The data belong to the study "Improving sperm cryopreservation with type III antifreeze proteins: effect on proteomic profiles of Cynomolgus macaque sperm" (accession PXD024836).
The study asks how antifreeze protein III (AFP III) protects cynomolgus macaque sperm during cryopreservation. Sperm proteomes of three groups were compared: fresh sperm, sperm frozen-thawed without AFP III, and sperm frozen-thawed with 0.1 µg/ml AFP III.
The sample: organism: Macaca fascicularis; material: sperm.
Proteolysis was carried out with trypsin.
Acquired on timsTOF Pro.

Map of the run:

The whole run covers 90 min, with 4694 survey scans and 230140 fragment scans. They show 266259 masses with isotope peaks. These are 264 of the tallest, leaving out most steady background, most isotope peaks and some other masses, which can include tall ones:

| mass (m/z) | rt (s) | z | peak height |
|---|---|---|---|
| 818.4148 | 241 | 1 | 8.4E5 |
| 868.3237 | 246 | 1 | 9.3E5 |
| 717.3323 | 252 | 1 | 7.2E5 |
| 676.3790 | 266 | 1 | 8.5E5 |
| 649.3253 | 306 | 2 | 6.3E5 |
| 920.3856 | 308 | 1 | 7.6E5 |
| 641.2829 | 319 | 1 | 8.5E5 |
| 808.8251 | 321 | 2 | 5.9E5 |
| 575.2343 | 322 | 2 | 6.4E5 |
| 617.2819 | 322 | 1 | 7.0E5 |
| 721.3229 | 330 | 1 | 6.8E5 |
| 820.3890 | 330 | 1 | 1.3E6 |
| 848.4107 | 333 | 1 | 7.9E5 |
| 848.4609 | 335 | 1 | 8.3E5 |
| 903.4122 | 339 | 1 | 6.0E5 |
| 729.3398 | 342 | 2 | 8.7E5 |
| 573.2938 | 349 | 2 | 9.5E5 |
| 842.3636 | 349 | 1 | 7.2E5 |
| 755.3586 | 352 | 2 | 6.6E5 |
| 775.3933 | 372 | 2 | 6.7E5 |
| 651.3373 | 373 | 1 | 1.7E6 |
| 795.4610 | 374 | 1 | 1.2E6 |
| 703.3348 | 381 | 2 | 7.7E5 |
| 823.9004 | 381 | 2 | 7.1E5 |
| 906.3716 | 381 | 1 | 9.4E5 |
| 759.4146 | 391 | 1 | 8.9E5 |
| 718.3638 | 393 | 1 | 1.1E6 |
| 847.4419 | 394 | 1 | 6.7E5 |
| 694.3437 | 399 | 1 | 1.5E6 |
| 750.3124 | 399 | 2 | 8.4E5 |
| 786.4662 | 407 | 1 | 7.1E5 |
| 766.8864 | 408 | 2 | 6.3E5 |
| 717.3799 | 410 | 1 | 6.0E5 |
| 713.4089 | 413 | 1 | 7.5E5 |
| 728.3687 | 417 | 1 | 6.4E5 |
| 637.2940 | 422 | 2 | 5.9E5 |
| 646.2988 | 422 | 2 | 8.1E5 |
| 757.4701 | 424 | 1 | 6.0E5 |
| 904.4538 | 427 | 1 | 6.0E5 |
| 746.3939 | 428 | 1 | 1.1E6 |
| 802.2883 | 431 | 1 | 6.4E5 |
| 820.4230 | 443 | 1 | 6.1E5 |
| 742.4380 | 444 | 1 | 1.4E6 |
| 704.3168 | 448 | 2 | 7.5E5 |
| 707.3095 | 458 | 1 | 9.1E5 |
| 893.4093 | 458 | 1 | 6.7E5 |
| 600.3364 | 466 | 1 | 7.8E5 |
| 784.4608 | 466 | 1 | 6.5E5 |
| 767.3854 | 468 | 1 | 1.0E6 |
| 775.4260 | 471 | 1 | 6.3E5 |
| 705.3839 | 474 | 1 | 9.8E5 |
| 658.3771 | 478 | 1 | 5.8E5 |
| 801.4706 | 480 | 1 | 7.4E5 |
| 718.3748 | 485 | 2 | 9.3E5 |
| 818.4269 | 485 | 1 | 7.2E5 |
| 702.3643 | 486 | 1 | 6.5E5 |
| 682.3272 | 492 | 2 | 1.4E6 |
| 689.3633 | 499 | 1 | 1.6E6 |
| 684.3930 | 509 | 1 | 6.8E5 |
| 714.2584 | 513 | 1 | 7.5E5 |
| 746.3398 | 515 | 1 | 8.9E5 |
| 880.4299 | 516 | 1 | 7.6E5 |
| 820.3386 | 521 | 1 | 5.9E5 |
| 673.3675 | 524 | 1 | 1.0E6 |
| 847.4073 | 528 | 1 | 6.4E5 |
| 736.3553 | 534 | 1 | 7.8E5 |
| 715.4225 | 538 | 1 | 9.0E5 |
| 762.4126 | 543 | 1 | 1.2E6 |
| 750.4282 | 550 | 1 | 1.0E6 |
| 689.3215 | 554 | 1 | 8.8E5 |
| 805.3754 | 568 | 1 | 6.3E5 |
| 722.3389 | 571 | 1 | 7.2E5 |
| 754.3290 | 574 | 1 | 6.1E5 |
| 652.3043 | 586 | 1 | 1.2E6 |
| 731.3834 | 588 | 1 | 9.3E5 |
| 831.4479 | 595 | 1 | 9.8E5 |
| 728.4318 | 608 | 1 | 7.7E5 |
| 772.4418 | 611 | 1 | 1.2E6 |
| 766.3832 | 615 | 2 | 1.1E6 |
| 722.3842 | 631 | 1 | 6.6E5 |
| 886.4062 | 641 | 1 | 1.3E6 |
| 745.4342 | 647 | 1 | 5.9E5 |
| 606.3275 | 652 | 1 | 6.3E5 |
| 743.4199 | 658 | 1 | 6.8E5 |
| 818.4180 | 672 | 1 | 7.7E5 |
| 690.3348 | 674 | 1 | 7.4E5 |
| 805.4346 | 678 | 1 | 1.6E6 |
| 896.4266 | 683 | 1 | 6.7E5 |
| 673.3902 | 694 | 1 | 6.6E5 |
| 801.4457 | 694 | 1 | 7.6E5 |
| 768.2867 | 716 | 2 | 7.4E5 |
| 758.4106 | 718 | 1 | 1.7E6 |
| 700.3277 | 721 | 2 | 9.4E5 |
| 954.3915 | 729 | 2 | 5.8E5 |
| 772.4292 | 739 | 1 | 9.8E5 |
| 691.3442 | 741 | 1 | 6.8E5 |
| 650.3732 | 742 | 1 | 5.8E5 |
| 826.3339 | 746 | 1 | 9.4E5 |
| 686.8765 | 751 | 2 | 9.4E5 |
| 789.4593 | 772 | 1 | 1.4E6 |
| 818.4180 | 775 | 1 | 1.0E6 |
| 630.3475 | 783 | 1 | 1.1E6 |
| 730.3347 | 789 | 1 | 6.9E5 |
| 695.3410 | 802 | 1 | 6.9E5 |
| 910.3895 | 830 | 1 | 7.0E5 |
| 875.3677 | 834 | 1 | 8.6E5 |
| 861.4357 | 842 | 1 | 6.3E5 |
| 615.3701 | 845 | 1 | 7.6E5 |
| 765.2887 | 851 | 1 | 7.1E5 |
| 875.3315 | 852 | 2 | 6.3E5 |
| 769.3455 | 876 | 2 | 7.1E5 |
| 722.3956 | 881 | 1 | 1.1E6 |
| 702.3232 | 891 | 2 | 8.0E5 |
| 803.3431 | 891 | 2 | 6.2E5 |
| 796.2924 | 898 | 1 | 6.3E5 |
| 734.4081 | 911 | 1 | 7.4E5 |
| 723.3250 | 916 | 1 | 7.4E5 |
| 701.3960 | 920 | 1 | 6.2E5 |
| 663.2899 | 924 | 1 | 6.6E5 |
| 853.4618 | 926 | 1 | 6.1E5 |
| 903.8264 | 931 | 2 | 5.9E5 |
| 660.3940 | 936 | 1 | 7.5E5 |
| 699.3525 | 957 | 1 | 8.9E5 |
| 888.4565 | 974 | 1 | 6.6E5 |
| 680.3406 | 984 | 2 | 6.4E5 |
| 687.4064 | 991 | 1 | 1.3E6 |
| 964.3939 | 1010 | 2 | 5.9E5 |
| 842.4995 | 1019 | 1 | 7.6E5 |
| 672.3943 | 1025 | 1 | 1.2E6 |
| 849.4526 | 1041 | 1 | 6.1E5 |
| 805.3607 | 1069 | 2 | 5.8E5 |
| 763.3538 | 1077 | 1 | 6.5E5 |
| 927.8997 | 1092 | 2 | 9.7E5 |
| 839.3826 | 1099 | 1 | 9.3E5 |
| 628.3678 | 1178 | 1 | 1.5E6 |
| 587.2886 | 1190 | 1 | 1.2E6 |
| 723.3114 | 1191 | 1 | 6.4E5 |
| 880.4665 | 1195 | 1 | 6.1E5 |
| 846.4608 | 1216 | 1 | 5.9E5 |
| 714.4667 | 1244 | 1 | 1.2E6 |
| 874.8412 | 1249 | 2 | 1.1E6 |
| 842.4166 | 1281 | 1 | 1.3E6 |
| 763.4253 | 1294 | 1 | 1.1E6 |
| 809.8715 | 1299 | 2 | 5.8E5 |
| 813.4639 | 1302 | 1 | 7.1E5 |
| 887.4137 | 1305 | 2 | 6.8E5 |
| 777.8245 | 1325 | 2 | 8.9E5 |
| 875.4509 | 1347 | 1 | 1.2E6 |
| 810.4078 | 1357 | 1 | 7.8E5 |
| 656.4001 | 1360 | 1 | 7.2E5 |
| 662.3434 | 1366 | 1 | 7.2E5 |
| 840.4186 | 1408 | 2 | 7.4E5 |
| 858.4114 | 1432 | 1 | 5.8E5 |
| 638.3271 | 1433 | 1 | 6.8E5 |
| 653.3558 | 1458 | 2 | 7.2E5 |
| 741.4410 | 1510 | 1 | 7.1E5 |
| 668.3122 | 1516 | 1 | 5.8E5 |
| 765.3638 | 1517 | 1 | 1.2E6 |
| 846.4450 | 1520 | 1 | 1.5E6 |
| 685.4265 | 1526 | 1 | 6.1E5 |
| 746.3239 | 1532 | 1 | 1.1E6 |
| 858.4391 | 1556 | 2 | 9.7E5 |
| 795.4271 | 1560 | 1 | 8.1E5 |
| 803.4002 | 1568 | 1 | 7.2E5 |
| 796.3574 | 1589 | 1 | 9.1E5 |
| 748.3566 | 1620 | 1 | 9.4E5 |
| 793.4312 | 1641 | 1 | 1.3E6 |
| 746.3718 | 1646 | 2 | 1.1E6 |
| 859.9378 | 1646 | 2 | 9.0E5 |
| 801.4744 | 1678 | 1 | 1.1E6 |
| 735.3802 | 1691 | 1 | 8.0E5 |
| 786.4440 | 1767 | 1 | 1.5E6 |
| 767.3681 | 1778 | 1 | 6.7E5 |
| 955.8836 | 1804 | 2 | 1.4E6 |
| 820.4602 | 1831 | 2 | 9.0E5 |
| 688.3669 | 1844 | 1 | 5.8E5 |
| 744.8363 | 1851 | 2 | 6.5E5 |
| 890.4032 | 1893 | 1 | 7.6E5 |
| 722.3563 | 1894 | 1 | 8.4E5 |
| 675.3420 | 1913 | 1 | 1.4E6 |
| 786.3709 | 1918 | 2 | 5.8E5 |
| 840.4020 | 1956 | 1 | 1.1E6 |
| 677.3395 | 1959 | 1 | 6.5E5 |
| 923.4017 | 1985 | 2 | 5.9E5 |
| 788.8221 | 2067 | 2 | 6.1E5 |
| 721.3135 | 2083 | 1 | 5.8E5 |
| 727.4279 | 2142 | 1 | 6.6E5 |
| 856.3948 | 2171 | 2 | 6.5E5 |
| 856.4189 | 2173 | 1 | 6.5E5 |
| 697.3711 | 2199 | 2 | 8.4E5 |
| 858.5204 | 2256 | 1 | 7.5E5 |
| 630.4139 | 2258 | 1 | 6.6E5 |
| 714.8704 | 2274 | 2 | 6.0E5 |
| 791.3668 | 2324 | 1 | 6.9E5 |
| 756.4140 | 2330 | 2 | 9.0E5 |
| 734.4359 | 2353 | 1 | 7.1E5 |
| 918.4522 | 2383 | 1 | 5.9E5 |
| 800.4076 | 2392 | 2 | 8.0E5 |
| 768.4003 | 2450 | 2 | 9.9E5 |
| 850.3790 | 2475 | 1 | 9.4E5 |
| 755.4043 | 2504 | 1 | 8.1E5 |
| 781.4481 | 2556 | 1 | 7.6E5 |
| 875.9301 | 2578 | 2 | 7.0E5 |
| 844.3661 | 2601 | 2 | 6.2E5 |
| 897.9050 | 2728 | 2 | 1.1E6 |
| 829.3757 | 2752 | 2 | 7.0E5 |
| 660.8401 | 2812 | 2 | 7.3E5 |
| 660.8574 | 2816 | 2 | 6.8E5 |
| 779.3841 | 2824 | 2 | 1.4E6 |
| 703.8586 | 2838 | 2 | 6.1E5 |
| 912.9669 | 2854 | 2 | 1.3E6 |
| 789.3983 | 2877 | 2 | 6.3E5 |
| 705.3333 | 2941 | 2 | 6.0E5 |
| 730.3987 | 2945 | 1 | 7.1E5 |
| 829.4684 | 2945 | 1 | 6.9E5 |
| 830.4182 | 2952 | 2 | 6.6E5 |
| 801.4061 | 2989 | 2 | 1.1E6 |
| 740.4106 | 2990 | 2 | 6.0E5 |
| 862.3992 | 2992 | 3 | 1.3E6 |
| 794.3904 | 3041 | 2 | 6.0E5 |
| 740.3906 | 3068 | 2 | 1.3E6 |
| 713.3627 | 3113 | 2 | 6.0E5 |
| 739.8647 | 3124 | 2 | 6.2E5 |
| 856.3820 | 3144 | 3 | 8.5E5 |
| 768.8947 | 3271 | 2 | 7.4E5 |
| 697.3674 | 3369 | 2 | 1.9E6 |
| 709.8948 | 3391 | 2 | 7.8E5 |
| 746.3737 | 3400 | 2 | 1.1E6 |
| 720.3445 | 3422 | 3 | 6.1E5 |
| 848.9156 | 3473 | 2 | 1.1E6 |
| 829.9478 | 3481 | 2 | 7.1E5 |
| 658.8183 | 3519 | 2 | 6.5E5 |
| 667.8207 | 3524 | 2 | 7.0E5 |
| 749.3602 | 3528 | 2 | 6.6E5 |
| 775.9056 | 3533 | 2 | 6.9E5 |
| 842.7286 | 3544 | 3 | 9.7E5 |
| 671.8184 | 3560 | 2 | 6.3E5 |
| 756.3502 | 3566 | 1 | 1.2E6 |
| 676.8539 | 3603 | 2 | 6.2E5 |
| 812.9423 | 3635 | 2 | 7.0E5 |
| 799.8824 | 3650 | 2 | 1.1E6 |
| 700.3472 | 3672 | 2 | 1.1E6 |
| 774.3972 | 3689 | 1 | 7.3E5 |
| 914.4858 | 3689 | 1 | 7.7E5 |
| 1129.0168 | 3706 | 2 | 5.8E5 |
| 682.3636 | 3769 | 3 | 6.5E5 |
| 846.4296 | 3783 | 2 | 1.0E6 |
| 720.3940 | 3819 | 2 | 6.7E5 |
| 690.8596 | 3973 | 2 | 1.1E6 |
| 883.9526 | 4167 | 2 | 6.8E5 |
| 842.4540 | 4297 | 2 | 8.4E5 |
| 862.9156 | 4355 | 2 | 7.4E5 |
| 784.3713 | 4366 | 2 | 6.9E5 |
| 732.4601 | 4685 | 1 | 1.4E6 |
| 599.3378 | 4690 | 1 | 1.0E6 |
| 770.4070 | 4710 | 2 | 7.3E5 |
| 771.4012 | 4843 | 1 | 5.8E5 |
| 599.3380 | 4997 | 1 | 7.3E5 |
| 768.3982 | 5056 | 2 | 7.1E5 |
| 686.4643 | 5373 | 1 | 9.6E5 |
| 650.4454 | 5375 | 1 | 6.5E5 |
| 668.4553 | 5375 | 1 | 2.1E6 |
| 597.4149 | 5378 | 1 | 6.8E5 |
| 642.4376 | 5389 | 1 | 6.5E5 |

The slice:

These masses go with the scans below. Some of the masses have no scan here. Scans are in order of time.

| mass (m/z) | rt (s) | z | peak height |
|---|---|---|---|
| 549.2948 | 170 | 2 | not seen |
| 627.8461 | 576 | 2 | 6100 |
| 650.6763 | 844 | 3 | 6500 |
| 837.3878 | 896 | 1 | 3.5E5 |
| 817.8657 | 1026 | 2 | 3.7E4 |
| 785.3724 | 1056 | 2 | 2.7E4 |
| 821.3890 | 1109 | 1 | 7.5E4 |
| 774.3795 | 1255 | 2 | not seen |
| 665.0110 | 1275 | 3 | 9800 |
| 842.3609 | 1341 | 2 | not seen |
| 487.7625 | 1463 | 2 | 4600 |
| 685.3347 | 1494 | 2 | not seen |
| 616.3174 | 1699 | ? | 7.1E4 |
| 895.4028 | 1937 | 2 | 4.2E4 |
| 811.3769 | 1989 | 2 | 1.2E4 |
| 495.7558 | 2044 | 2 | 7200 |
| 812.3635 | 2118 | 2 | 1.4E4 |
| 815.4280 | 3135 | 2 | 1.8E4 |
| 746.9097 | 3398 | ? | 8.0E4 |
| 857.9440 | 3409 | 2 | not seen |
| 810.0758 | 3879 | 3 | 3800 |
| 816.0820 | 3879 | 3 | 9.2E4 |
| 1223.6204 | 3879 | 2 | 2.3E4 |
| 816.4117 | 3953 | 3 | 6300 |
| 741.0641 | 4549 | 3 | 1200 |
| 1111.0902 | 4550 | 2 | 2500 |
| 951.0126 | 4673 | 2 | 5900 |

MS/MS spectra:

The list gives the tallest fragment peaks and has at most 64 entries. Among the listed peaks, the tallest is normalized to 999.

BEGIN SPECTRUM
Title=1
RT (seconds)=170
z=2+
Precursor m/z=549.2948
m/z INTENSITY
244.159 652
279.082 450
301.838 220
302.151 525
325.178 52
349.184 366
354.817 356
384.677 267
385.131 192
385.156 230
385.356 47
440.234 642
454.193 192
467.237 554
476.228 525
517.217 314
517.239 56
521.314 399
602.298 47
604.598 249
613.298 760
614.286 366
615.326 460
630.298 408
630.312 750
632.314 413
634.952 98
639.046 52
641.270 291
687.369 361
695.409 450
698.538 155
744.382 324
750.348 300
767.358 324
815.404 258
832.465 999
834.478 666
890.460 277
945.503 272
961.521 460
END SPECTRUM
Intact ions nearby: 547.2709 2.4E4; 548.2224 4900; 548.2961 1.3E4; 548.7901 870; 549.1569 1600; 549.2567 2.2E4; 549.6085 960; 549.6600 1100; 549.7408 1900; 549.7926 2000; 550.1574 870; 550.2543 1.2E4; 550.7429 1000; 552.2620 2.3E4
Annotation:
m/z 695.409: y(6)
m/z 832.465: y(7) +H
m/z 517.217: b(4)
m/z 630.298: b(5) +I
m/z 767.358: b(6) +H
m/z 467.237: b(8)-H2O^2
ID: HQHNIHLAK (high)

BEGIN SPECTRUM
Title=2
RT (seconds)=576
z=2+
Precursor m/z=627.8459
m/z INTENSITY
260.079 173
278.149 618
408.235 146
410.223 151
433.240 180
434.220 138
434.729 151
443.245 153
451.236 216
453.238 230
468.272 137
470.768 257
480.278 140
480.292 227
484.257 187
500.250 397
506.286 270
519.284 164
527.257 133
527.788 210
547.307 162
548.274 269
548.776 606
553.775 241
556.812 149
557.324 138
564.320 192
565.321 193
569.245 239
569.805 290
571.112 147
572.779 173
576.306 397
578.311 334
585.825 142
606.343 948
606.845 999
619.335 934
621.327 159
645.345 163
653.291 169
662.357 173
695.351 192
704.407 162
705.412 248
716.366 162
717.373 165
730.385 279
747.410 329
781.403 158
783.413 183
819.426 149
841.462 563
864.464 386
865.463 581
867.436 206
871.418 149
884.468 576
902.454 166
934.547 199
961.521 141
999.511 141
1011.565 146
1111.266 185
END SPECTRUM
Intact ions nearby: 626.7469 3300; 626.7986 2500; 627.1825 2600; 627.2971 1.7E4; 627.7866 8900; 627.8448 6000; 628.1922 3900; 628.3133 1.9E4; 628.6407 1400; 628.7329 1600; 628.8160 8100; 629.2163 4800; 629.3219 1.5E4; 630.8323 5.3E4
Annotation:
m/z 278.149: y(2) +MK
m/z 576.306: y(5) +ANI
m/z 704.407: y(6) +K
m/z 841.462: y(7) +H
m/z 470.768: y(8)^2 +V
m/z 1011.565: y(9) +A
m/z 506.286: y(9)^2
m/z 556.812: y(10)^2 +T
m/z 864.464: b(8)
m/z 662.357: b(6)-NH3
m/z 480.278: b(9)-H2O^2
m/z 619.335: parent-NH3^2
m/z 451.236: int. HKAN
ID: [Carbamyl]-VTAVHKANIMK (low) / VTAVHK[Carbamyl]ANIMK (very low)

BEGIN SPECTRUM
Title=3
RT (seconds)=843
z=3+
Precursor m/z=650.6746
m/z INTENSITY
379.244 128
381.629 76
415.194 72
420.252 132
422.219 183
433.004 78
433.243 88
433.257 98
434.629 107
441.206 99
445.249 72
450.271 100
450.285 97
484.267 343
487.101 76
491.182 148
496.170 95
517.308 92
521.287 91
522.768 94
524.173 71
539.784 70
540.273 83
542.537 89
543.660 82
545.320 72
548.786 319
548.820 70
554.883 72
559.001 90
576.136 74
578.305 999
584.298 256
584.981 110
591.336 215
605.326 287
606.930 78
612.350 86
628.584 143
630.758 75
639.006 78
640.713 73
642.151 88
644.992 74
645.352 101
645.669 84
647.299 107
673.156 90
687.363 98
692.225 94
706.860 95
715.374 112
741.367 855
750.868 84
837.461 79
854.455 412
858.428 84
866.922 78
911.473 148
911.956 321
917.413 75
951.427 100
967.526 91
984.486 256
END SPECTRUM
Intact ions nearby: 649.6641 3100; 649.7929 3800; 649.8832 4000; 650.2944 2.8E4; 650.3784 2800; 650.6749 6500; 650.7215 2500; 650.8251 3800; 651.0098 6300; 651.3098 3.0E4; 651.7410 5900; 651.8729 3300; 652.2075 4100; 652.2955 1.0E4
Annotation:
m/z 422.219: y(4)
m/z 521.287: y(5) +V
m/z 578.305: y(6) +G
m/z 741.367: y(7) +Y
m/z 854.455: y(8) +I
m/z 750.868: y(13)^2
m/z 584.298: y(15)^3 +HL
m/z 911.473: y(16)^2 +A
m/z 450.285: b(4)
m/z 967.526: b(8)
m/z 484.267: b(8)^2
m/z 548.786: b(9)^2 +E
m/z 605.326: b(10)^2 +I
m/z 715.374: b(12)^2 +YG
m/z 866.922: y(15)-H2O^2
m/z 433.257: b(4)-NH3
m/z 539.784: b(9)-H2O^2
m/z 540.273: b(9)-NH3^2
m/z 706.860: b(12)-NH3^2
m/z 644.992: parent-NH3^3
ID: KAHLKPYEEIYGVSSTK (high)

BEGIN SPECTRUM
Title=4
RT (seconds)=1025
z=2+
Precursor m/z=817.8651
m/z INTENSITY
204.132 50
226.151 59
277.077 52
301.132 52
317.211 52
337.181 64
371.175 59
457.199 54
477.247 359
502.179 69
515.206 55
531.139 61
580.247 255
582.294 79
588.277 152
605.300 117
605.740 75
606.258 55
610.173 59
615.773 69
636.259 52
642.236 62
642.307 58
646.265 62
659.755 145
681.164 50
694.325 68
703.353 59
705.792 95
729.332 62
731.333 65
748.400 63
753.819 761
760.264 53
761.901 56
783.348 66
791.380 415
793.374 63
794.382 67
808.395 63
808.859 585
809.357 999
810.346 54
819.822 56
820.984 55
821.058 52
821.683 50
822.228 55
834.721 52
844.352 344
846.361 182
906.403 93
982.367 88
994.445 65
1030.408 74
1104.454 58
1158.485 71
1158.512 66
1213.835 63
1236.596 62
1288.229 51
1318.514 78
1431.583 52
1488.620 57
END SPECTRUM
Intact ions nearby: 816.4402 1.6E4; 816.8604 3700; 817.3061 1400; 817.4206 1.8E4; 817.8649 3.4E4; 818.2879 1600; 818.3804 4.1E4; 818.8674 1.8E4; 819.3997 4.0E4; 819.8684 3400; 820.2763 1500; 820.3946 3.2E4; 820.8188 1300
Annotation:
m/z 204.132: y(2) +GK
m/z 317.211: y(3) +L
m/z 477.247: y(4) +C[Carbamidomethyl]
m/z 605.300: y(5) +Q
m/z 791.380: y(6) +W
m/z 906.403: y(7) +D
m/z 753.819: y(12)^2
m/z 226.151: b(2) +KP
m/z 729.332: b(6)
m/z 844.352: b(7) +D
m/z 1158.485: b(9) +WQ
m/z 1318.514: b(10) +C[Carbamidomethyl]
m/z 659.755: b(10)^2
m/z 1431.583: b(11) +L
m/z 1488.620: b(12) +G
m/z 588.277: y(5)-NH3
m/z 1104.454: y(9)-NH3
m/z 337.181: b(3)-NH3
m/z 808.859: parent-H2O^2
m/z 809.357: parent-NH3^2
ID: KPQC[Carbamidomethyl]QSDWQC[Carbamidomethyl]LGK (high)

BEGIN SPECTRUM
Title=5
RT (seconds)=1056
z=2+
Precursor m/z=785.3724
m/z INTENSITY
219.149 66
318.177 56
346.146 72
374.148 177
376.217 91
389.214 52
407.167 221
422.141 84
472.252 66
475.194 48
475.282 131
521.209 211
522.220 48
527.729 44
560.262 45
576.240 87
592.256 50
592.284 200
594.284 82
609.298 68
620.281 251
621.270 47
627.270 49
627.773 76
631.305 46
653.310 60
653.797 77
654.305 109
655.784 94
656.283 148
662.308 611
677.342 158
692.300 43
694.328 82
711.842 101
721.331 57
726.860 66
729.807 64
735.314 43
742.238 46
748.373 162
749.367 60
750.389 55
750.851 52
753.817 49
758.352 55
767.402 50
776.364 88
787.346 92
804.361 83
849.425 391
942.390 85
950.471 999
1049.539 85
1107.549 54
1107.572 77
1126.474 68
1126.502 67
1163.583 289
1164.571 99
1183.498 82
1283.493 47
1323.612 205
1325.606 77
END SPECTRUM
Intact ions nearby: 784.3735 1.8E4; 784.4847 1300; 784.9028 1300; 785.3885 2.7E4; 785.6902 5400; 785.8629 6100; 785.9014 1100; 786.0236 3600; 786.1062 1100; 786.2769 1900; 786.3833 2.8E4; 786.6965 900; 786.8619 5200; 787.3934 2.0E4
Annotation:
m/z 376.217: y(3) +QTK
m/z 475.282: y(4) +V
m/z 677.342: y(6) +SD
m/z 748.373: y(7) +A
m/z 849.425: y(8) +T
m/z 950.471: y(9) +T
m/z 1049.539: y(10) +V
m/z 1163.583: y(12) +GG
m/z 1323.612: y(13) +C[Carbamidomethyl]
m/z 662.308: y(13)^2
m/z 711.842: y(14)^2 +V
m/z 407.167: b(3) +FVC[Carbamidomethyl]
m/z 521.209: b(5) +GG
m/z 620.281: b(6) +V
m/z 721.331: b(7) +T
m/z 653.310: y(13)-H2O^2
m/z 653.797: y(13)-NH3^2
m/z 804.361: b(8)-H2O
m/z 219.149: a(2)
m/z 592.284: a(6)
m/z 776.364: parent-H2O^2
m/z 374.148: int. VC[Carbamidomethyl]GG
ID: FVC[Carbamidomethyl]GGVTTASDVQTK (high)

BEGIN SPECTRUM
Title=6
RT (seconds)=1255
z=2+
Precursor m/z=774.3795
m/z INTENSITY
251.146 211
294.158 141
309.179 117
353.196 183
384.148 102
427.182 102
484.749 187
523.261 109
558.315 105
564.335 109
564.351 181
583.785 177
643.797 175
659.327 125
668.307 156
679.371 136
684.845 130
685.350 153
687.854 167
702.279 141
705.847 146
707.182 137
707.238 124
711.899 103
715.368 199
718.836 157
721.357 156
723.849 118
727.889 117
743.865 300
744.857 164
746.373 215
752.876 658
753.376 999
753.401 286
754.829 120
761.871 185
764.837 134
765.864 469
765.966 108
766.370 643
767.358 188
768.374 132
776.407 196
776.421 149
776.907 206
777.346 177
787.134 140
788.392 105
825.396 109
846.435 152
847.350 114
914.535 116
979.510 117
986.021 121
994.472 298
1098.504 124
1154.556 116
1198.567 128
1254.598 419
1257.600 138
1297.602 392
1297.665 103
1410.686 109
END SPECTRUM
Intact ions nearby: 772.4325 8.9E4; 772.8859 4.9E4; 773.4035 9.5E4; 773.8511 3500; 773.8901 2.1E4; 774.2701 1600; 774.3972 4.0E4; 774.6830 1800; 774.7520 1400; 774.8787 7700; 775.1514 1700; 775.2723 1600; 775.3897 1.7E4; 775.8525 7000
Annotation:
m/z 564.351: y(4)
m/z 679.371: y(5) +D
m/z 1297.602: y(10)
m/z 1410.686: y(11) +L
m/z 705.847: y(11)^2
m/z 251.146: b(2) +HL
m/z 765.864: parent-NH3^2
m/z 766.370: parent-NH3^2 13C
ID: HLTGEC[Carbamidomethyl]K[Carbamyl]DLIYR (low)

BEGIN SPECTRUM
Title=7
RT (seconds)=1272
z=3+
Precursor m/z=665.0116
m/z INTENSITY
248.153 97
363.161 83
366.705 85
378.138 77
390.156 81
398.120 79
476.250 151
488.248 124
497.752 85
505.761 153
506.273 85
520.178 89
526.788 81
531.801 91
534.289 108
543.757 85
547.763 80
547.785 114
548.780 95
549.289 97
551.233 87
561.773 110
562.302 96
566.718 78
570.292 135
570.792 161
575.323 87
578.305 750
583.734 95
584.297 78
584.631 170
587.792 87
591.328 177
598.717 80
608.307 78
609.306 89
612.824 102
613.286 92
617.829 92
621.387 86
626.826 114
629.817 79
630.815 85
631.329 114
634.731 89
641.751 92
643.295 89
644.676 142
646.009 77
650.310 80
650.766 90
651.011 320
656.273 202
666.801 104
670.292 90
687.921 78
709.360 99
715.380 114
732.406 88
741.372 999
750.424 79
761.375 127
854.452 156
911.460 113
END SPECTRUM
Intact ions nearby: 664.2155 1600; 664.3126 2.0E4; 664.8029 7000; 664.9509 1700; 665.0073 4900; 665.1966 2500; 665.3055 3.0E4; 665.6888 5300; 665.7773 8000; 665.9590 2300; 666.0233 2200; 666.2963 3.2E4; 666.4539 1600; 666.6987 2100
Annotation:
m/z 248.153: y(2) +TK
m/z 578.305: y(6)
m/z 741.372: y(7) +Y
m/z 854.452: y(8) +I
m/z 584.297: y(15)^3
m/z 911.460: y(16)^2 +A
m/z 621.387: b(5)
m/z 505.761: b(8)^2 +PYE
m/z 570.292: b(9)^2 +E
m/z 626.826: b(10)^2 +I
m/z 547.763: y(10)-H2O^2
m/z 476.250: b(4)-NH3
m/z 561.773: b(9)-NH3^2
m/z 617.829: b(10)-H2O^2
m/z 570.792: b(9)^2 13C
ID: K[Carbamyl]AHLKPYEEIYGVSSTK (very low) / KAHLK[Carbamyl]PYEEIYGVSSTK (very low)

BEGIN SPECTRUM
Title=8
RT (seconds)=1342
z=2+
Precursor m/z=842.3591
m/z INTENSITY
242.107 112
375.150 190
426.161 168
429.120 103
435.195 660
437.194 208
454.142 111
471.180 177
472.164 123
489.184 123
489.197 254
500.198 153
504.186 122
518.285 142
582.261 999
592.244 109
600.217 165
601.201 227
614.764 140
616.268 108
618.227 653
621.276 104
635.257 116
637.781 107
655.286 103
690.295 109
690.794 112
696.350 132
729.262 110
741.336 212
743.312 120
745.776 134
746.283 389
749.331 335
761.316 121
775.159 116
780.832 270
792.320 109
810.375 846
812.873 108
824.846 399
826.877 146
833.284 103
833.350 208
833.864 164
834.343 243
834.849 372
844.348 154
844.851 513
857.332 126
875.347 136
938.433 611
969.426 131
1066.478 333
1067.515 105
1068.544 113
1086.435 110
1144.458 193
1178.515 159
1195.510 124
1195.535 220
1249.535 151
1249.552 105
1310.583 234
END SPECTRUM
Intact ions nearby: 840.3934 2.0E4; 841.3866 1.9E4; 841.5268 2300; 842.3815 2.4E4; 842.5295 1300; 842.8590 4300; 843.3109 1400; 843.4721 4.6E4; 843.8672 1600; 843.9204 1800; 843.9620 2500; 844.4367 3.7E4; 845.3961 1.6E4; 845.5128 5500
Annotation:
m/z 435.195: y(3) +C[Carbamidomethyl]QK
m/z 582.261: y(4) +F
m/z 810.375: y(6) +DL
m/z 938.433: y(7) +Q
m/z 1066.478: y(8) +Q
m/z 1195.535: y(9) +E
m/z 655.286: y(10)^2 +N
m/z 749.331: y(12)^2 +TS
m/z 375.150: b(4)
m/z 489.197: b(5) +N
m/z 618.227: b(6) +E
m/z 746.283: b(7) +Q
m/z 1249.535: b(11)
m/z 1178.515: y(9)-NH3
m/z 690.295: y(11)-NH3^2
m/z 471.180: b(5)-H2O
m/z 472.164: b(5)-NH3
m/z 600.217: b(6)-H2O
m/z 601.201: b(6)-NH3
m/z 729.262: b(7)-NH3
m/z 857.332: b(8)-NH3
m/z 833.350: parent-H2O^2
m/z 833.864: parent-NH3^2
m/z 690.794: y(11)-NH3^2 13C
ID: DATSNEQQDLFC[Carbamidomethyl]QK (high)

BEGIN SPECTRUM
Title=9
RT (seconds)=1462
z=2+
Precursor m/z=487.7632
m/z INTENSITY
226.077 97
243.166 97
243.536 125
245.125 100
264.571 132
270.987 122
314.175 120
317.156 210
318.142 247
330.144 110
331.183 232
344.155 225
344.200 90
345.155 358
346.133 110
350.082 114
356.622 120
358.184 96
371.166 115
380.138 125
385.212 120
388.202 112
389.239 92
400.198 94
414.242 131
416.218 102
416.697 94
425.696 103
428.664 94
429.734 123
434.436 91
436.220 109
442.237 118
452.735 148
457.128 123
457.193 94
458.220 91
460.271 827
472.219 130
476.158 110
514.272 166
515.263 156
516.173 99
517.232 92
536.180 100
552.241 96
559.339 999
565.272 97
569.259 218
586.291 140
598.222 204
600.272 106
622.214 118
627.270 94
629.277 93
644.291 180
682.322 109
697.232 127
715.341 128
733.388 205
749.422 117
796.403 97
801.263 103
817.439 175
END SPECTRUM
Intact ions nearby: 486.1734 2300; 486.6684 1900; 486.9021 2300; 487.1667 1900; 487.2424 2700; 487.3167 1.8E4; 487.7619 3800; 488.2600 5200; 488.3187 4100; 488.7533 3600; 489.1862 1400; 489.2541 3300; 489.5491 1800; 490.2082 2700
Annotation:
m/z 389.239: y(3) +ELK
m/z 460.271: y(4) +A
m/z 559.339: y(5) +V
m/z 515.263: b(5)
m/z 586.291: b(6) +A
m/z 715.341: b(7) +E
m/z 243.166: y(2)-NH3
m/z 569.259: b(6)-NH3
m/z 345.155: int. NT[Dehydrated]F
ID: ANT[Dehydrated]FVAELK (medium)

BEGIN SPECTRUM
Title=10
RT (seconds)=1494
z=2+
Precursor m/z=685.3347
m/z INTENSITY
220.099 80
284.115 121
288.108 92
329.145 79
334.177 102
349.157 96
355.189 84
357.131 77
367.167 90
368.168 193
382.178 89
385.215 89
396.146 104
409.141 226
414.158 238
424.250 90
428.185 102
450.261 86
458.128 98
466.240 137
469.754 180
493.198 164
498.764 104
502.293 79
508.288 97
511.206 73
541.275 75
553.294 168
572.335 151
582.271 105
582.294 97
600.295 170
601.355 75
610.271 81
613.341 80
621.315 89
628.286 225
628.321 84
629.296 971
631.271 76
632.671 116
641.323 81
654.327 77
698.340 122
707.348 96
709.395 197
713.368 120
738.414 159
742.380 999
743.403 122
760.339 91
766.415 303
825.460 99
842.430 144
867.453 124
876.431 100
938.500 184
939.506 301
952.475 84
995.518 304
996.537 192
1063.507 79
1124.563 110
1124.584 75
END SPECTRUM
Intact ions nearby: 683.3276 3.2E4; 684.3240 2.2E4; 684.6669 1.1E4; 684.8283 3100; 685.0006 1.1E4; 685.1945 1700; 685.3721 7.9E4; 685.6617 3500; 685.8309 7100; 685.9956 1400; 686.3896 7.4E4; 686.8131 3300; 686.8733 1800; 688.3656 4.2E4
Annotation:
m/z 367.167: y(3) +HPN
m/z 466.240: y(4) +V
m/z 629.296: y(5) +Y
m/z 742.380: y(6) +I
m/z 938.500: y(8) +PV
m/z 469.754: y(8)^2
m/z 995.518: y(9) +G
m/z 1124.563: y(10) +E
m/z 628.286: b(7)
m/z 349.157: y(3)-H2O
m/z 582.294: y(11)-H2O^2
m/z 357.131: b(4)-H2O
m/z 414.158: b(5)-H2O
m/z 511.206: b(6)-H2O
m/z 610.271: b(7)-H2O
m/z 600.295: a(7)
m/z 572.335: int. PVIYV
m/z 709.395: int. PVIYVH
ID: STGEGPVIYVHPN (high)

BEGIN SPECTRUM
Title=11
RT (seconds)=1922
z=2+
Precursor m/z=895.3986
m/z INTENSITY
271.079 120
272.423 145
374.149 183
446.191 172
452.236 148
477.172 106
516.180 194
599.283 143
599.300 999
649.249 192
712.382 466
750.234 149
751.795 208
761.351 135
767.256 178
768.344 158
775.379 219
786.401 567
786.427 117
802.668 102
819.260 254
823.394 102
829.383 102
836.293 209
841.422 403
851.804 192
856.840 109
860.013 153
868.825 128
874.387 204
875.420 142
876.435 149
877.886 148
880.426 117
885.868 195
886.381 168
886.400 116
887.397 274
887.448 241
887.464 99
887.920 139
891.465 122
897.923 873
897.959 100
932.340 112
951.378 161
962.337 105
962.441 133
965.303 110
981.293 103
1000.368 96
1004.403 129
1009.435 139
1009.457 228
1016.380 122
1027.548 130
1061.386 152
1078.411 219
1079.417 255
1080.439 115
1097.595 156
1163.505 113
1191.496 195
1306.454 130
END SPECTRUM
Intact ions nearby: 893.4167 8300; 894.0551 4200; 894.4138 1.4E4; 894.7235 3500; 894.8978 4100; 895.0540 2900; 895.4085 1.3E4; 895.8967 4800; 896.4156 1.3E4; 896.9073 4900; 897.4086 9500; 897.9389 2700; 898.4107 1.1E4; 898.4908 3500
Annotation:
m/z 374.149: y(3) +PEE
m/z 599.300: y(5) +PK
m/z 712.382: y(6) +I
m/z 841.422: y(7) +E
m/z 836.293: b(8)
m/z 1078.411: b(10) +IE
m/z 1191.496: b(11) +I
m/z 823.394: y(7)-H2O
m/z 271.079: b(2)-H2O
m/z 516.180: b(5)-H2O
m/z 819.260: b(8)-NH3
m/z 932.340: b(9)-NH3
m/z 1061.386: b(10)-NH3
m/z 1163.505: a(11)
m/z 886.400: parent-H2O^2
m/z 1079.417: b(10) 13C
ID: QC[Carbamidomethyl]SASC[Carbamidomethyl]AAIEIPKPEE (fairly high)

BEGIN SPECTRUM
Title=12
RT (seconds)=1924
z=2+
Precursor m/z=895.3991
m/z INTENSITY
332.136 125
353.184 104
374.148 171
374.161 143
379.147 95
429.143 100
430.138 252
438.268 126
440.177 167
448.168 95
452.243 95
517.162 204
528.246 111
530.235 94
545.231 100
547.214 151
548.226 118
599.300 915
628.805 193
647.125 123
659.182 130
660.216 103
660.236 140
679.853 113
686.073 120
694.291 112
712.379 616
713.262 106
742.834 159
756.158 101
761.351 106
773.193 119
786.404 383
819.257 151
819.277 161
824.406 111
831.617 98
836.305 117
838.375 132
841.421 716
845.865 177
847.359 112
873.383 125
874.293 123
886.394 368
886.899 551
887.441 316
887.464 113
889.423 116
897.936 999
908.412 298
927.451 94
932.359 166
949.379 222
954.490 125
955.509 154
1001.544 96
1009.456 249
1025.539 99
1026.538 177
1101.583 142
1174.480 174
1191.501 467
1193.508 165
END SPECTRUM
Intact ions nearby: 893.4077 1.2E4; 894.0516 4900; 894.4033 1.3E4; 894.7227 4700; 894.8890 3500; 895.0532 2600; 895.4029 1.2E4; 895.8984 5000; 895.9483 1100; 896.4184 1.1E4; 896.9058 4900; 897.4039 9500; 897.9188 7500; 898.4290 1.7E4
The same precursor as scan 11 and at about the same time. Recurring here: that scan's b(8), b(11), y(3), y(5), y(6) and y(7).
Annotation:
m/z 374.148: y(3) +PEE
m/z 599.300: y(5) +PK
m/z 712.379: y(6) +I
m/z 841.421: y(7) +E
m/z 954.490: y(8) +I
m/z 1025.539: y(9) +A
m/z 628.805: y(11)^2 +C[Carbamidomethyl]A
m/z 836.305: b(8)
m/z 949.379: b(9) +I
m/z 1191.501: b(11) +EI
m/z 824.406: y(7)-NH3
m/z 742.834: y(14)-NH3^2
m/z 429.143: b(4)-H2O
m/z 430.138: b(4)-NH3
m/z 517.162: b(5)-NH3
m/z 819.277: b(8)-NH3
m/z 932.359: b(9)-NH3
m/z 1174.480: b(11)-NH3
m/z 886.394: parent-H2O^2
m/z 886.899: parent-NH3^2
m/z 452.243: int. PKPE
ID: QC[Carbamidomethyl]SASC[Carbamidomethyl]AAIEIPKPEE (fairly high)

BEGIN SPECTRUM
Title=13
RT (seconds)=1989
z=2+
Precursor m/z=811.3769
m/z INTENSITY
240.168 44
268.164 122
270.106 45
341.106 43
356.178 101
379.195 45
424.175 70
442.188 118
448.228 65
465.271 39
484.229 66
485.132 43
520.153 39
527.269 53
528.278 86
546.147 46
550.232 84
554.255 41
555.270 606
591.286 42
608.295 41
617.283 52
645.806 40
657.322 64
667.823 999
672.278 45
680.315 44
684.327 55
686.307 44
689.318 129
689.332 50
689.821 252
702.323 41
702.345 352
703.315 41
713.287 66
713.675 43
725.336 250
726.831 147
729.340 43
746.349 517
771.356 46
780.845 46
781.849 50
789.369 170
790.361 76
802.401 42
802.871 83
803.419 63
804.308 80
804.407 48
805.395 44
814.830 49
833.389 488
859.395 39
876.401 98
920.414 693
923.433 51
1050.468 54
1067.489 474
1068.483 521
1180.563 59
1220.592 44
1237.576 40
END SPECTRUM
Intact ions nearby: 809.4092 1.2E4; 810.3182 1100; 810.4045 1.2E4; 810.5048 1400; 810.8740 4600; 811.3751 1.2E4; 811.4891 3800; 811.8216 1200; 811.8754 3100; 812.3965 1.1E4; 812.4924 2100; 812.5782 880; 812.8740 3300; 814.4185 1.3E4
Annotation:
m/z 550.232: y(4)
m/z 746.349: y(6) +PV
m/z 833.389: y(7) +S
m/z 920.414: y(8) +S
m/z 1067.489: y(9) +F
m/z 1180.563: y(10) +I
m/z 1237.576: y(11) +G
m/z 667.823: y(12)^2 +P
m/z 725.336: y(13)^2 +D
m/z 442.188: b(5)
m/z 555.270: b(6) +I
m/z 702.345: b(7) +F
m/z 789.369: b(8) +S
m/z 876.401: b(9) +S
m/z 1050.468: y(9)-NH3
m/z 270.106: b(3)-H2O
m/z 424.175: b(5)-H2O
m/z 684.327: b(7)-H2O
m/z 771.356: b(8)-H2O
m/z 802.871: parent-NH3^2
m/z 268.164: int. PGI
ID: ATDPGIFSSPVC[Carbamidomethyl]TNR (high)

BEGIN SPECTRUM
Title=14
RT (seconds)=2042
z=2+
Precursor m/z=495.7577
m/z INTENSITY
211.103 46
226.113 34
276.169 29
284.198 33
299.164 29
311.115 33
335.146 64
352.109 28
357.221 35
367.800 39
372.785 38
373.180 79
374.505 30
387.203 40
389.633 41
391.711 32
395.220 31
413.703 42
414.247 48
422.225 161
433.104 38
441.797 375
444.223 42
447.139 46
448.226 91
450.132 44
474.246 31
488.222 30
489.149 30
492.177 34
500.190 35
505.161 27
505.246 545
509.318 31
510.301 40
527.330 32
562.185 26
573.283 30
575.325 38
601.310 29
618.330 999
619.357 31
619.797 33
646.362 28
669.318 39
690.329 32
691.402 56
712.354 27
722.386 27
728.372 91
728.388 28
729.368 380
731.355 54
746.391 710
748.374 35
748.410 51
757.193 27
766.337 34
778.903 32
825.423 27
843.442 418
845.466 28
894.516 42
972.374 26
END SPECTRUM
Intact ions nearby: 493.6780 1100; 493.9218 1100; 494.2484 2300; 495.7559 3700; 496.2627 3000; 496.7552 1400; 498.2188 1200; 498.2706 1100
Annotation:
m/z 335.146: y(2) +C[Carbamidomethyl]R
m/z 448.226: y(3) +L
m/z 505.246: y(4) +G
m/z 618.330: y(5) +L
m/z 746.391: y(6) +Q
m/z 843.442: y(7) +P
m/z 422.225: y(7)^2
m/z 373.180: b(3) +FPQ
m/z 488.222: y(4)-NH3
m/z 601.310: y(5)-NH3
m/z 729.368: y(6)-NH3
m/z 413.703: y(7)-NH3^2
m/z 444.223: int. LGLC[Carbamidomethyl]
ID: FPQLGLC[Carbamidomethyl]R (high)

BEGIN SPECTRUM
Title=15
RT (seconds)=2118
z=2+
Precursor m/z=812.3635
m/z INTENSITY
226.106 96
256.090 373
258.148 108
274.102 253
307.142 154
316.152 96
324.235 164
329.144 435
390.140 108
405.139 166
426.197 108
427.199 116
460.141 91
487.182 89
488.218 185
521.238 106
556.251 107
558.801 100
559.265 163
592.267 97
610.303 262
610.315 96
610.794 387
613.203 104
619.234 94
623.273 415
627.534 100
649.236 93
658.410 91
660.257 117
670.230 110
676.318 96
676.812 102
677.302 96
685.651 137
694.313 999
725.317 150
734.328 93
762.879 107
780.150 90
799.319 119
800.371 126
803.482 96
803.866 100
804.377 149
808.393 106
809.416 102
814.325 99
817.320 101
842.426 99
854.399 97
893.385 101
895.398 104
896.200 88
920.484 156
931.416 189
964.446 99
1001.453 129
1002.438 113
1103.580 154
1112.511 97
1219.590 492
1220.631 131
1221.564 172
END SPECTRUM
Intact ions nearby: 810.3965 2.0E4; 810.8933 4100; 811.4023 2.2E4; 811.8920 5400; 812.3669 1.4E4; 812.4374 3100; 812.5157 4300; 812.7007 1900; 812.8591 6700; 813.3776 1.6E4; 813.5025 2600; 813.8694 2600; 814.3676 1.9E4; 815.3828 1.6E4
Annotation:
m/z 307.142: y(2) +C[Carbamidomethyl]K
m/z 623.273: y(6)
m/z 694.313: y(7) +A
m/z 920.484: y(9) +LL
m/z 1219.590: y(12) +PDS
m/z 610.303: y(12)^2
m/z 274.102: b(3) +ASD
m/z 405.139: b(4) +M
m/z 817.320: b(8)
m/z 1001.453: b(10) +LA
m/z 256.090: b(3)-H2O
m/z 799.319: b(8)-H2O
m/z 803.866: parent-NH3^2
m/z 390.140: int. SAAC[Carbamidomethyl]
ID: ASDMPDSLLASSAAC[Carbamidomethyl]K (fairly high)

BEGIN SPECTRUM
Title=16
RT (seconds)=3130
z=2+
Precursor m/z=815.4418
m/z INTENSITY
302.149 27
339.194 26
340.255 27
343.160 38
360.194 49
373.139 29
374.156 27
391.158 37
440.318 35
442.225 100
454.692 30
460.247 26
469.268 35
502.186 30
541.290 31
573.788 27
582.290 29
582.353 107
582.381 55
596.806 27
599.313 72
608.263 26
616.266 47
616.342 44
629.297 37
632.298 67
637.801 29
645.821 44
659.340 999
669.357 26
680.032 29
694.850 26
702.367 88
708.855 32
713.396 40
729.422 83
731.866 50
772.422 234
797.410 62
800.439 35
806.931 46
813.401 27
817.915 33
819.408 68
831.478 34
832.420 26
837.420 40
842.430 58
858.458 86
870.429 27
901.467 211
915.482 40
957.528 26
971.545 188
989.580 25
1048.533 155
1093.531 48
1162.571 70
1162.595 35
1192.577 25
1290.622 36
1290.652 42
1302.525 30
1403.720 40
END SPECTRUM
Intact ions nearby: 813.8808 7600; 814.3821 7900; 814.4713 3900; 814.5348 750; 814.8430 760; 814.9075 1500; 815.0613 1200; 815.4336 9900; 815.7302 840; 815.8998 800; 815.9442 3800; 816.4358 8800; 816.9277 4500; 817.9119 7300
Annotation:
m/z 360.194: y(3) +ANR
m/z 659.340: y(6) +PTT
m/z 772.422: y(7) +I
m/z 901.467: y(8) +E
m/z 1048.533: y(9) +F
m/z 1162.595: y(10) +N
m/z 1290.652: y(11) +Q
m/z 645.821: y(11)^2
m/z 1403.720: y(12) +I
m/z 702.367: y(12)^2
m/z 340.255: b(3) +III
m/z 582.353: b(5) +QN
m/z 729.422: b(6) +F
m/z 858.458: b(7) +E
m/z 971.545: b(8) +I
m/z 442.225: y(8)-H2O^2
m/z 806.931: parent-NH3^2
m/z 391.158: int. NFE
ID: IIIQNFEIPTTANR (high)

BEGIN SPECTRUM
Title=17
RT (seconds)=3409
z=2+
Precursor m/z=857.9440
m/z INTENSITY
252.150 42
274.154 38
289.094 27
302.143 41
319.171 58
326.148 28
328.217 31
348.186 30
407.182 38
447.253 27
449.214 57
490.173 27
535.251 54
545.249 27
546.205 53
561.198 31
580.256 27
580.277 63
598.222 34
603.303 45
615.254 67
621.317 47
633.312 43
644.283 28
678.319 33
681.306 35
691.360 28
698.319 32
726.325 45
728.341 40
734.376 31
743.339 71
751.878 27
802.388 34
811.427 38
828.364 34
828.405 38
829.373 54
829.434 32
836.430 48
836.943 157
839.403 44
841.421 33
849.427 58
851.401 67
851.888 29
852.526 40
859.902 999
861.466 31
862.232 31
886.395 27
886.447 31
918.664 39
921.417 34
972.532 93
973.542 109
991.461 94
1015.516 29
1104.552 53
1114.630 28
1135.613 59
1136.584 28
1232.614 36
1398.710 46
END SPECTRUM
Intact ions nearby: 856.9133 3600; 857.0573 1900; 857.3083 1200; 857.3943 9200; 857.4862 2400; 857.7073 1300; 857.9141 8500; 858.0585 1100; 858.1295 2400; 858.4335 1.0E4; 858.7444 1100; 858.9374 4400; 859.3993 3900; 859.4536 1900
Annotation:
m/z 348.186: y(3) +SNK
m/z 447.253: y(4) +V
m/z 972.532: y(9)
m/z 1135.613: y(10) +Y
m/z 319.171: b(2) +K[Carbamyl]F
m/z 580.277: b(4) +FN
m/z 743.339: b(5) +Y
m/z 1232.614: y(11)-NH3
m/z 302.143: b(2)-NH3
m/z 449.214: b(3)-NH3
m/z 726.325: b(5)-NH3
m/z 839.403: b(6)-NH3
m/z 849.427: parent-NH3^2
m/z 973.542: y(9) 13C
ID: K[Carbamyl]FFNYINLNAVSNK (low)

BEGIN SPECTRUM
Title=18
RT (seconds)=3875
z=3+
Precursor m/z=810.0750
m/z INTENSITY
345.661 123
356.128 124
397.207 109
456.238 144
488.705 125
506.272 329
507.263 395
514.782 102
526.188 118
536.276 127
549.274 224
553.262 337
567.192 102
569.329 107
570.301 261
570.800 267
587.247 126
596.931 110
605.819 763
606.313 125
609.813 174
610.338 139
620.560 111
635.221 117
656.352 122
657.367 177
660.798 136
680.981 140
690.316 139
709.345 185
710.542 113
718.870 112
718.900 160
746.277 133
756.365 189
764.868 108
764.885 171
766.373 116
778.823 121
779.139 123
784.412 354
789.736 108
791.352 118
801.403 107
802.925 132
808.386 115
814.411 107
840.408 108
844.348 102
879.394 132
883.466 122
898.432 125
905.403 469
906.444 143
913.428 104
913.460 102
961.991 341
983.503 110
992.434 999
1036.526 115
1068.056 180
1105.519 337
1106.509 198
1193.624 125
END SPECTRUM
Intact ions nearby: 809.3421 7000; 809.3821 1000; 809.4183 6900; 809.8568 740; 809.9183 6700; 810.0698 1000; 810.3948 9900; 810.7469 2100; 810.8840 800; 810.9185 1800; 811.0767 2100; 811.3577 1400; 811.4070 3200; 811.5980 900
Annotation:
m/z 506.272: y(4)
m/z 808.386: y(7) +TSN
m/z 905.403: y(8) +D[Dehydrated]
m/z 992.434: y(9) +S
m/z 1105.519: y(10) +L
m/z 553.262: y(10)^2
m/z 609.813: y(11)^2 +L
m/z 709.345: y(13)^2 +QA
m/z 569.329: b(5)
m/z 656.352: b(6) +S
m/z 784.412: b(7) +Q
m/z 690.316: y(6)-NH3
m/z 345.661: y(6)-NH3^2
m/z 791.352: y(7)-NH3
m/z 764.868: y(14)-NH3^2
m/z 814.411: y(15)-NH3^2
m/z 456.238: int. LDIN
ID: ILDINSQVQQALLSD[Dehydrated]TSNPAYR (very low)

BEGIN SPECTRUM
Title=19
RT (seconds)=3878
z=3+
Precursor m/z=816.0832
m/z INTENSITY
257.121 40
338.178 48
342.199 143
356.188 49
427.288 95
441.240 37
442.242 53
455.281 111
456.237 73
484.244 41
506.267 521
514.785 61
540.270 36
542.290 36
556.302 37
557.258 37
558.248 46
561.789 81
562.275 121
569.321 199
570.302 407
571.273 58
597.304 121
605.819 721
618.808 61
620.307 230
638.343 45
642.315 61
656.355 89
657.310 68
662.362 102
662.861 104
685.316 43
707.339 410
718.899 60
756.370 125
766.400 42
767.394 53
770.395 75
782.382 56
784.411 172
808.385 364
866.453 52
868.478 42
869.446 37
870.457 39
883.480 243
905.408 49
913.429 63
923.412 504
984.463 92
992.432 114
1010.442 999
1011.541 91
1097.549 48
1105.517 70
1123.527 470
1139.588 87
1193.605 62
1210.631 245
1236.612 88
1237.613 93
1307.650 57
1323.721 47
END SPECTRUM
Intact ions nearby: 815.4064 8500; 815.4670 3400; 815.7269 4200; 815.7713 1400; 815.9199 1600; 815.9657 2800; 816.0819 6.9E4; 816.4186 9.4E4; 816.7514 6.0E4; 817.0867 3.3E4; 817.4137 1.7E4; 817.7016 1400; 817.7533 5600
Annotation:
m/z 338.178: y(2) +YR
m/z 506.267: y(4) +PA
m/z 620.307: y(5) +N
m/z 707.339: y(6) +S
m/z 808.385: y(7) +T
m/z 923.412: y(8) +D
m/z 1010.442: y(9) +S
m/z 1123.527: y(10) +L
m/z 1236.612: y(11) +L
m/z 618.808: y(11)^2
m/z 1307.650: y(12) +A
m/z 782.382: y(14)^2 +QQ
m/z 342.199: b(3) +ILD
m/z 455.281: b(4) +I
m/z 569.321: b(5) +N
m/z 656.355: b(6) +S
m/z 784.411: b(7) +Q
m/z 883.480: b(8) +V
m/z 1011.541: b(9) +Q
m/z 1139.588: b(10) +Q
m/z 1210.631: b(11) +A
m/z 1323.721: b(12) +L
m/z 905.408: y(8)-H2O
m/z 992.432: y(9)-H2O
m/z 1105.517: y(10)-H2O
m/z 638.343: b(6)-H2O
m/z 766.400: b(7)-H2O
m/z 866.453: b(8)-NH3
m/z 1193.605: b(11)-NH3
m/z 427.288: a(4)
m/z 257.121: int. QQ
m/z 356.188: int. QVQ
m/z 441.240: int. QQAL
m/z 456.237: int. LDIN
m/z 484.244: int. QVQQ
m/z 1237.613: y(11) 13C
ID: ILDINSQVQQALLSDTSNPAYR (high)

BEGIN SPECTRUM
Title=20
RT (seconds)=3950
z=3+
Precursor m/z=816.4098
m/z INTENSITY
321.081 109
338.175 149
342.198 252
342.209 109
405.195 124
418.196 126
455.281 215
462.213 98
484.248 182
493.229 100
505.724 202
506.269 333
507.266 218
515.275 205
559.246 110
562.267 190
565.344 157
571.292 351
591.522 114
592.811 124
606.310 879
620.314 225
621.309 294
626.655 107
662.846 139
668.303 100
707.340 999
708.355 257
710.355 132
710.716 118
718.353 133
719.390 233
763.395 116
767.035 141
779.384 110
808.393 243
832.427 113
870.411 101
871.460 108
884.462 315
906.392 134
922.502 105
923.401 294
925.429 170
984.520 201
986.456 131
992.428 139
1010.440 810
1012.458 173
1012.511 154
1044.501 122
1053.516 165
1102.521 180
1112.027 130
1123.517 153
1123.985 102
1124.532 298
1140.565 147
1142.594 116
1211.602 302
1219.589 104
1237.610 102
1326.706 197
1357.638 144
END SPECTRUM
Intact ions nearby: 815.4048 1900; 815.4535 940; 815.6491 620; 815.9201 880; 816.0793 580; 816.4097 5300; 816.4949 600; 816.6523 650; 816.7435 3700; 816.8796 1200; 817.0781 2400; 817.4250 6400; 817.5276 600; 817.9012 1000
Compared with scan 19, this peptide measures about 0.98 Da heavier. The peaks in common include that scan's y(2), y(4), y(5), y(6), y(7), y(8), y(9) and y(10). Shifted by that mass: that scan's b(8) to 884.462, b(9) to 1012.511, b(10) to 1140.565, b(11) to 1211.602.
Annotation:
m/z 338.175: y(2) +YR
m/z 506.269: y(4) +PA
m/z 620.314: y(5) +N
m/z 707.340: y(6) +S
m/z 808.393: y(7) +T
m/z 923.401: y(8) +D
m/z 462.213: y(8)^2
m/z 1010.440: y(9) +S
m/z 505.724: y(9)^2
m/z 1123.517: y(10) +L
m/z 562.267: y(10)^2
m/z 718.353: y(13)^2 +QAL
m/z 1053.516: y(19)^2
m/z 342.198: b(3) +ILD
m/z 455.281: b(4) +I
m/z 884.462: b(8)
m/z 1012.511: b(9) +Q
m/z 1140.565: b(10) +Q
m/z 1211.602: b(11) +A
m/z 906.392: y(8)-NH3
m/z 992.428: y(9)-H2O
m/z 1219.589: y(11)-NH3
m/z 1044.501: y(19)-H2O^2
m/z 1102.521: y(20)-NH3^2
m/z 984.520: a(9)
m/z 484.248: int. QVQQ
ID: ILDIN[Deamidated]SQVQQALLSDTSNPAYR (medium) / ILDINSQ[Deamidated]VQQALLSDTSNPAYR (very low)

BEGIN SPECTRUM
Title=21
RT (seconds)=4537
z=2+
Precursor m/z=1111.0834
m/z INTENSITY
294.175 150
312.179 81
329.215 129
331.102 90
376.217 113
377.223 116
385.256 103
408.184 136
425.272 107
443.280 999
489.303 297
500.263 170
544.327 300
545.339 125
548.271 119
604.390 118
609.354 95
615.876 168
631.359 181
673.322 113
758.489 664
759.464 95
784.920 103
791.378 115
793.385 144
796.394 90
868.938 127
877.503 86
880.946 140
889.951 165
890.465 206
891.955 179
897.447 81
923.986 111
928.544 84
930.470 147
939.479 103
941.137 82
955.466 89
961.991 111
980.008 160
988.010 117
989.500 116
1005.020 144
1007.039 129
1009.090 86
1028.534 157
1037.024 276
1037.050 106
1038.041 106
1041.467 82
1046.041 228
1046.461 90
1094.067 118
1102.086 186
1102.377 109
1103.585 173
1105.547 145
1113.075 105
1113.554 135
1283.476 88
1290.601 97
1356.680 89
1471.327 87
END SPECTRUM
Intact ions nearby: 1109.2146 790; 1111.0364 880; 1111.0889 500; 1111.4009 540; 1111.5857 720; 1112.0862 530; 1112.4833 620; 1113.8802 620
Annotation:
m/z 443.280: y(4)
m/z 544.327: y(5) +T
m/z 631.359: y(6) +S
m/z 791.378: y(7) +C[Carbamidomethyl]
m/z 1041.467: y(9) +SY
m/z 1005.020: y(17)^2
m/z 376.217: b(3) +LVY
m/z 489.303: b(4) +L
m/z 758.489: b(6) +LR
m/z 889.951: b(15)^2
m/z 425.272: y(4)-H2O
m/z 1046.041: y(18)-NH3^2
m/z 880.946: b(15)-H2O^2
m/z 980.008: b(17)-H2O^2
m/z 1037.050: b(18)-NH3^2
m/z 1102.086: parent-H2O^2
ID: LVYLLRPPVESYC[Carbamidomethyl]STPTLL (fairly high)

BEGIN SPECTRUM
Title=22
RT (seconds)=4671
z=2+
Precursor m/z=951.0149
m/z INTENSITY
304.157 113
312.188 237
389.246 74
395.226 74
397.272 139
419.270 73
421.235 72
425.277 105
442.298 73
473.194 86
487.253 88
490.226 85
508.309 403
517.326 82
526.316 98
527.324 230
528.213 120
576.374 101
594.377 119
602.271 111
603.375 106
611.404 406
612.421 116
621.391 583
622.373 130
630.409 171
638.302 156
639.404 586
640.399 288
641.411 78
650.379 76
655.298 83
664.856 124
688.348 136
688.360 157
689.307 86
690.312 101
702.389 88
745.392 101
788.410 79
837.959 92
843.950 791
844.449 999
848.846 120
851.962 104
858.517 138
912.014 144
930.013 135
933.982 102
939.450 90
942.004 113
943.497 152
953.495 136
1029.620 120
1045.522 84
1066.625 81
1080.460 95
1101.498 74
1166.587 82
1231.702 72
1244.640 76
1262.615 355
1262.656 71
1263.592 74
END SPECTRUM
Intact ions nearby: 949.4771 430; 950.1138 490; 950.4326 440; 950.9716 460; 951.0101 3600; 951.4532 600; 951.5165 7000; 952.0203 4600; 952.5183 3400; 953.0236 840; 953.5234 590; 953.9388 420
Annotation:
m/z 304.157: y(2) +ER
m/z 490.226: y(4) +AD
m/z 1262.656: y(11)
m/z 688.360: y(12)^2 +L
m/z 843.950: y(15)^2 +PTL
m/z 312.188: b(3) +TLP
m/z 526.316: b(5) +TL
m/z 639.404: b(6) +L
m/z 473.194: y(4)-NH3
m/z 1244.640: y(11)-H2O
m/z 395.226: b(4)-H2O
m/z 508.309: b(5)-H2O
m/z 621.391: b(6)-H2O
m/z 611.404: a(6)
m/z 942.004: parent-H2O^2
m/z 650.379: int. PTLLPQ
m/z 844.449: y(15)^2 13C
ID: TLPTLLPQVSTIFADER (medium)

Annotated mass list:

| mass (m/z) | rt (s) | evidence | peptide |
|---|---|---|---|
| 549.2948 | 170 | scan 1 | HQHNIHLAK |
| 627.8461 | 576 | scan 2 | [Carbamyl]-VTAVHKANIMK (uncertain) |
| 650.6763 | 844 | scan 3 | KAHLKPYEEIYGVSSTK |
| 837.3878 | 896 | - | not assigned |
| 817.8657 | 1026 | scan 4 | KPQC[Carbamidomethyl]QSDWQC[Carbamidomethyl]LGK |
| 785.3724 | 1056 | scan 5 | FVC[Carbamidomethyl]GGVTTASDVQTK |
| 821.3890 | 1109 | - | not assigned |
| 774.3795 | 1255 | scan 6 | HLTGEC[Carbamidomethyl]K[Carbamyl]DLIYR (only a guess) |
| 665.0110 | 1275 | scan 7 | K[Carbamyl]AHLKPYEEIYGVSSTK (only a guess) |
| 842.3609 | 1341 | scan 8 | DATSNEQQDLFC[Carbamidomethyl]QK |
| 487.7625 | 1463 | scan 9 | ANT[Dehydrated]FVAELK (uncertain) |
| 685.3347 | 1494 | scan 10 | STGEGPVIYVHPN |
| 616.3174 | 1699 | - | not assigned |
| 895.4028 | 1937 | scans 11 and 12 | QC[Carbamidomethyl]SASC[Carbamidomethyl]AAIEIPKPEE |
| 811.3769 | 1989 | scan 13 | ATDPGIFSSPVC[Carbamidomethyl]TNR |
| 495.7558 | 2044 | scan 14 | FPQLGLC[Carbamidomethyl]R |
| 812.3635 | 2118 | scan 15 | ASDMPDSLLASSAAC[Carbamidomethyl]K |
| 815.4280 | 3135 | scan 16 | IIIQNFEIPTTANR |
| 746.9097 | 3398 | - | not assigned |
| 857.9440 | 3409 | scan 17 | K[Carbamyl]FFNYINLNAVSNK (only a guess) |
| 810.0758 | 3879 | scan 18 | ILDINSQVQQALLSD[Dehydrated]TSNPAYR (only a guess) |
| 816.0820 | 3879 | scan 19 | ILDINSQVQQALLSDTSNPAYR |
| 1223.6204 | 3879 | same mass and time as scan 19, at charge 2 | ILDINSQVQQALLSDTSNPAYR |
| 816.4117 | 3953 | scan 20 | ILDIN[Deamidated]SQVQQALLSDTSNPAYR (site uncertain) |
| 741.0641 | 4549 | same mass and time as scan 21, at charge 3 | LVYLLRPPVESYC[Carbamidomethyl]STPTLL |
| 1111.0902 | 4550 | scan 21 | LVYLLRPPVESYC[Carbamidomethyl]STPTLL |
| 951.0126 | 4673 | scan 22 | TLPTLLPQVSTIFADER (uncertain) |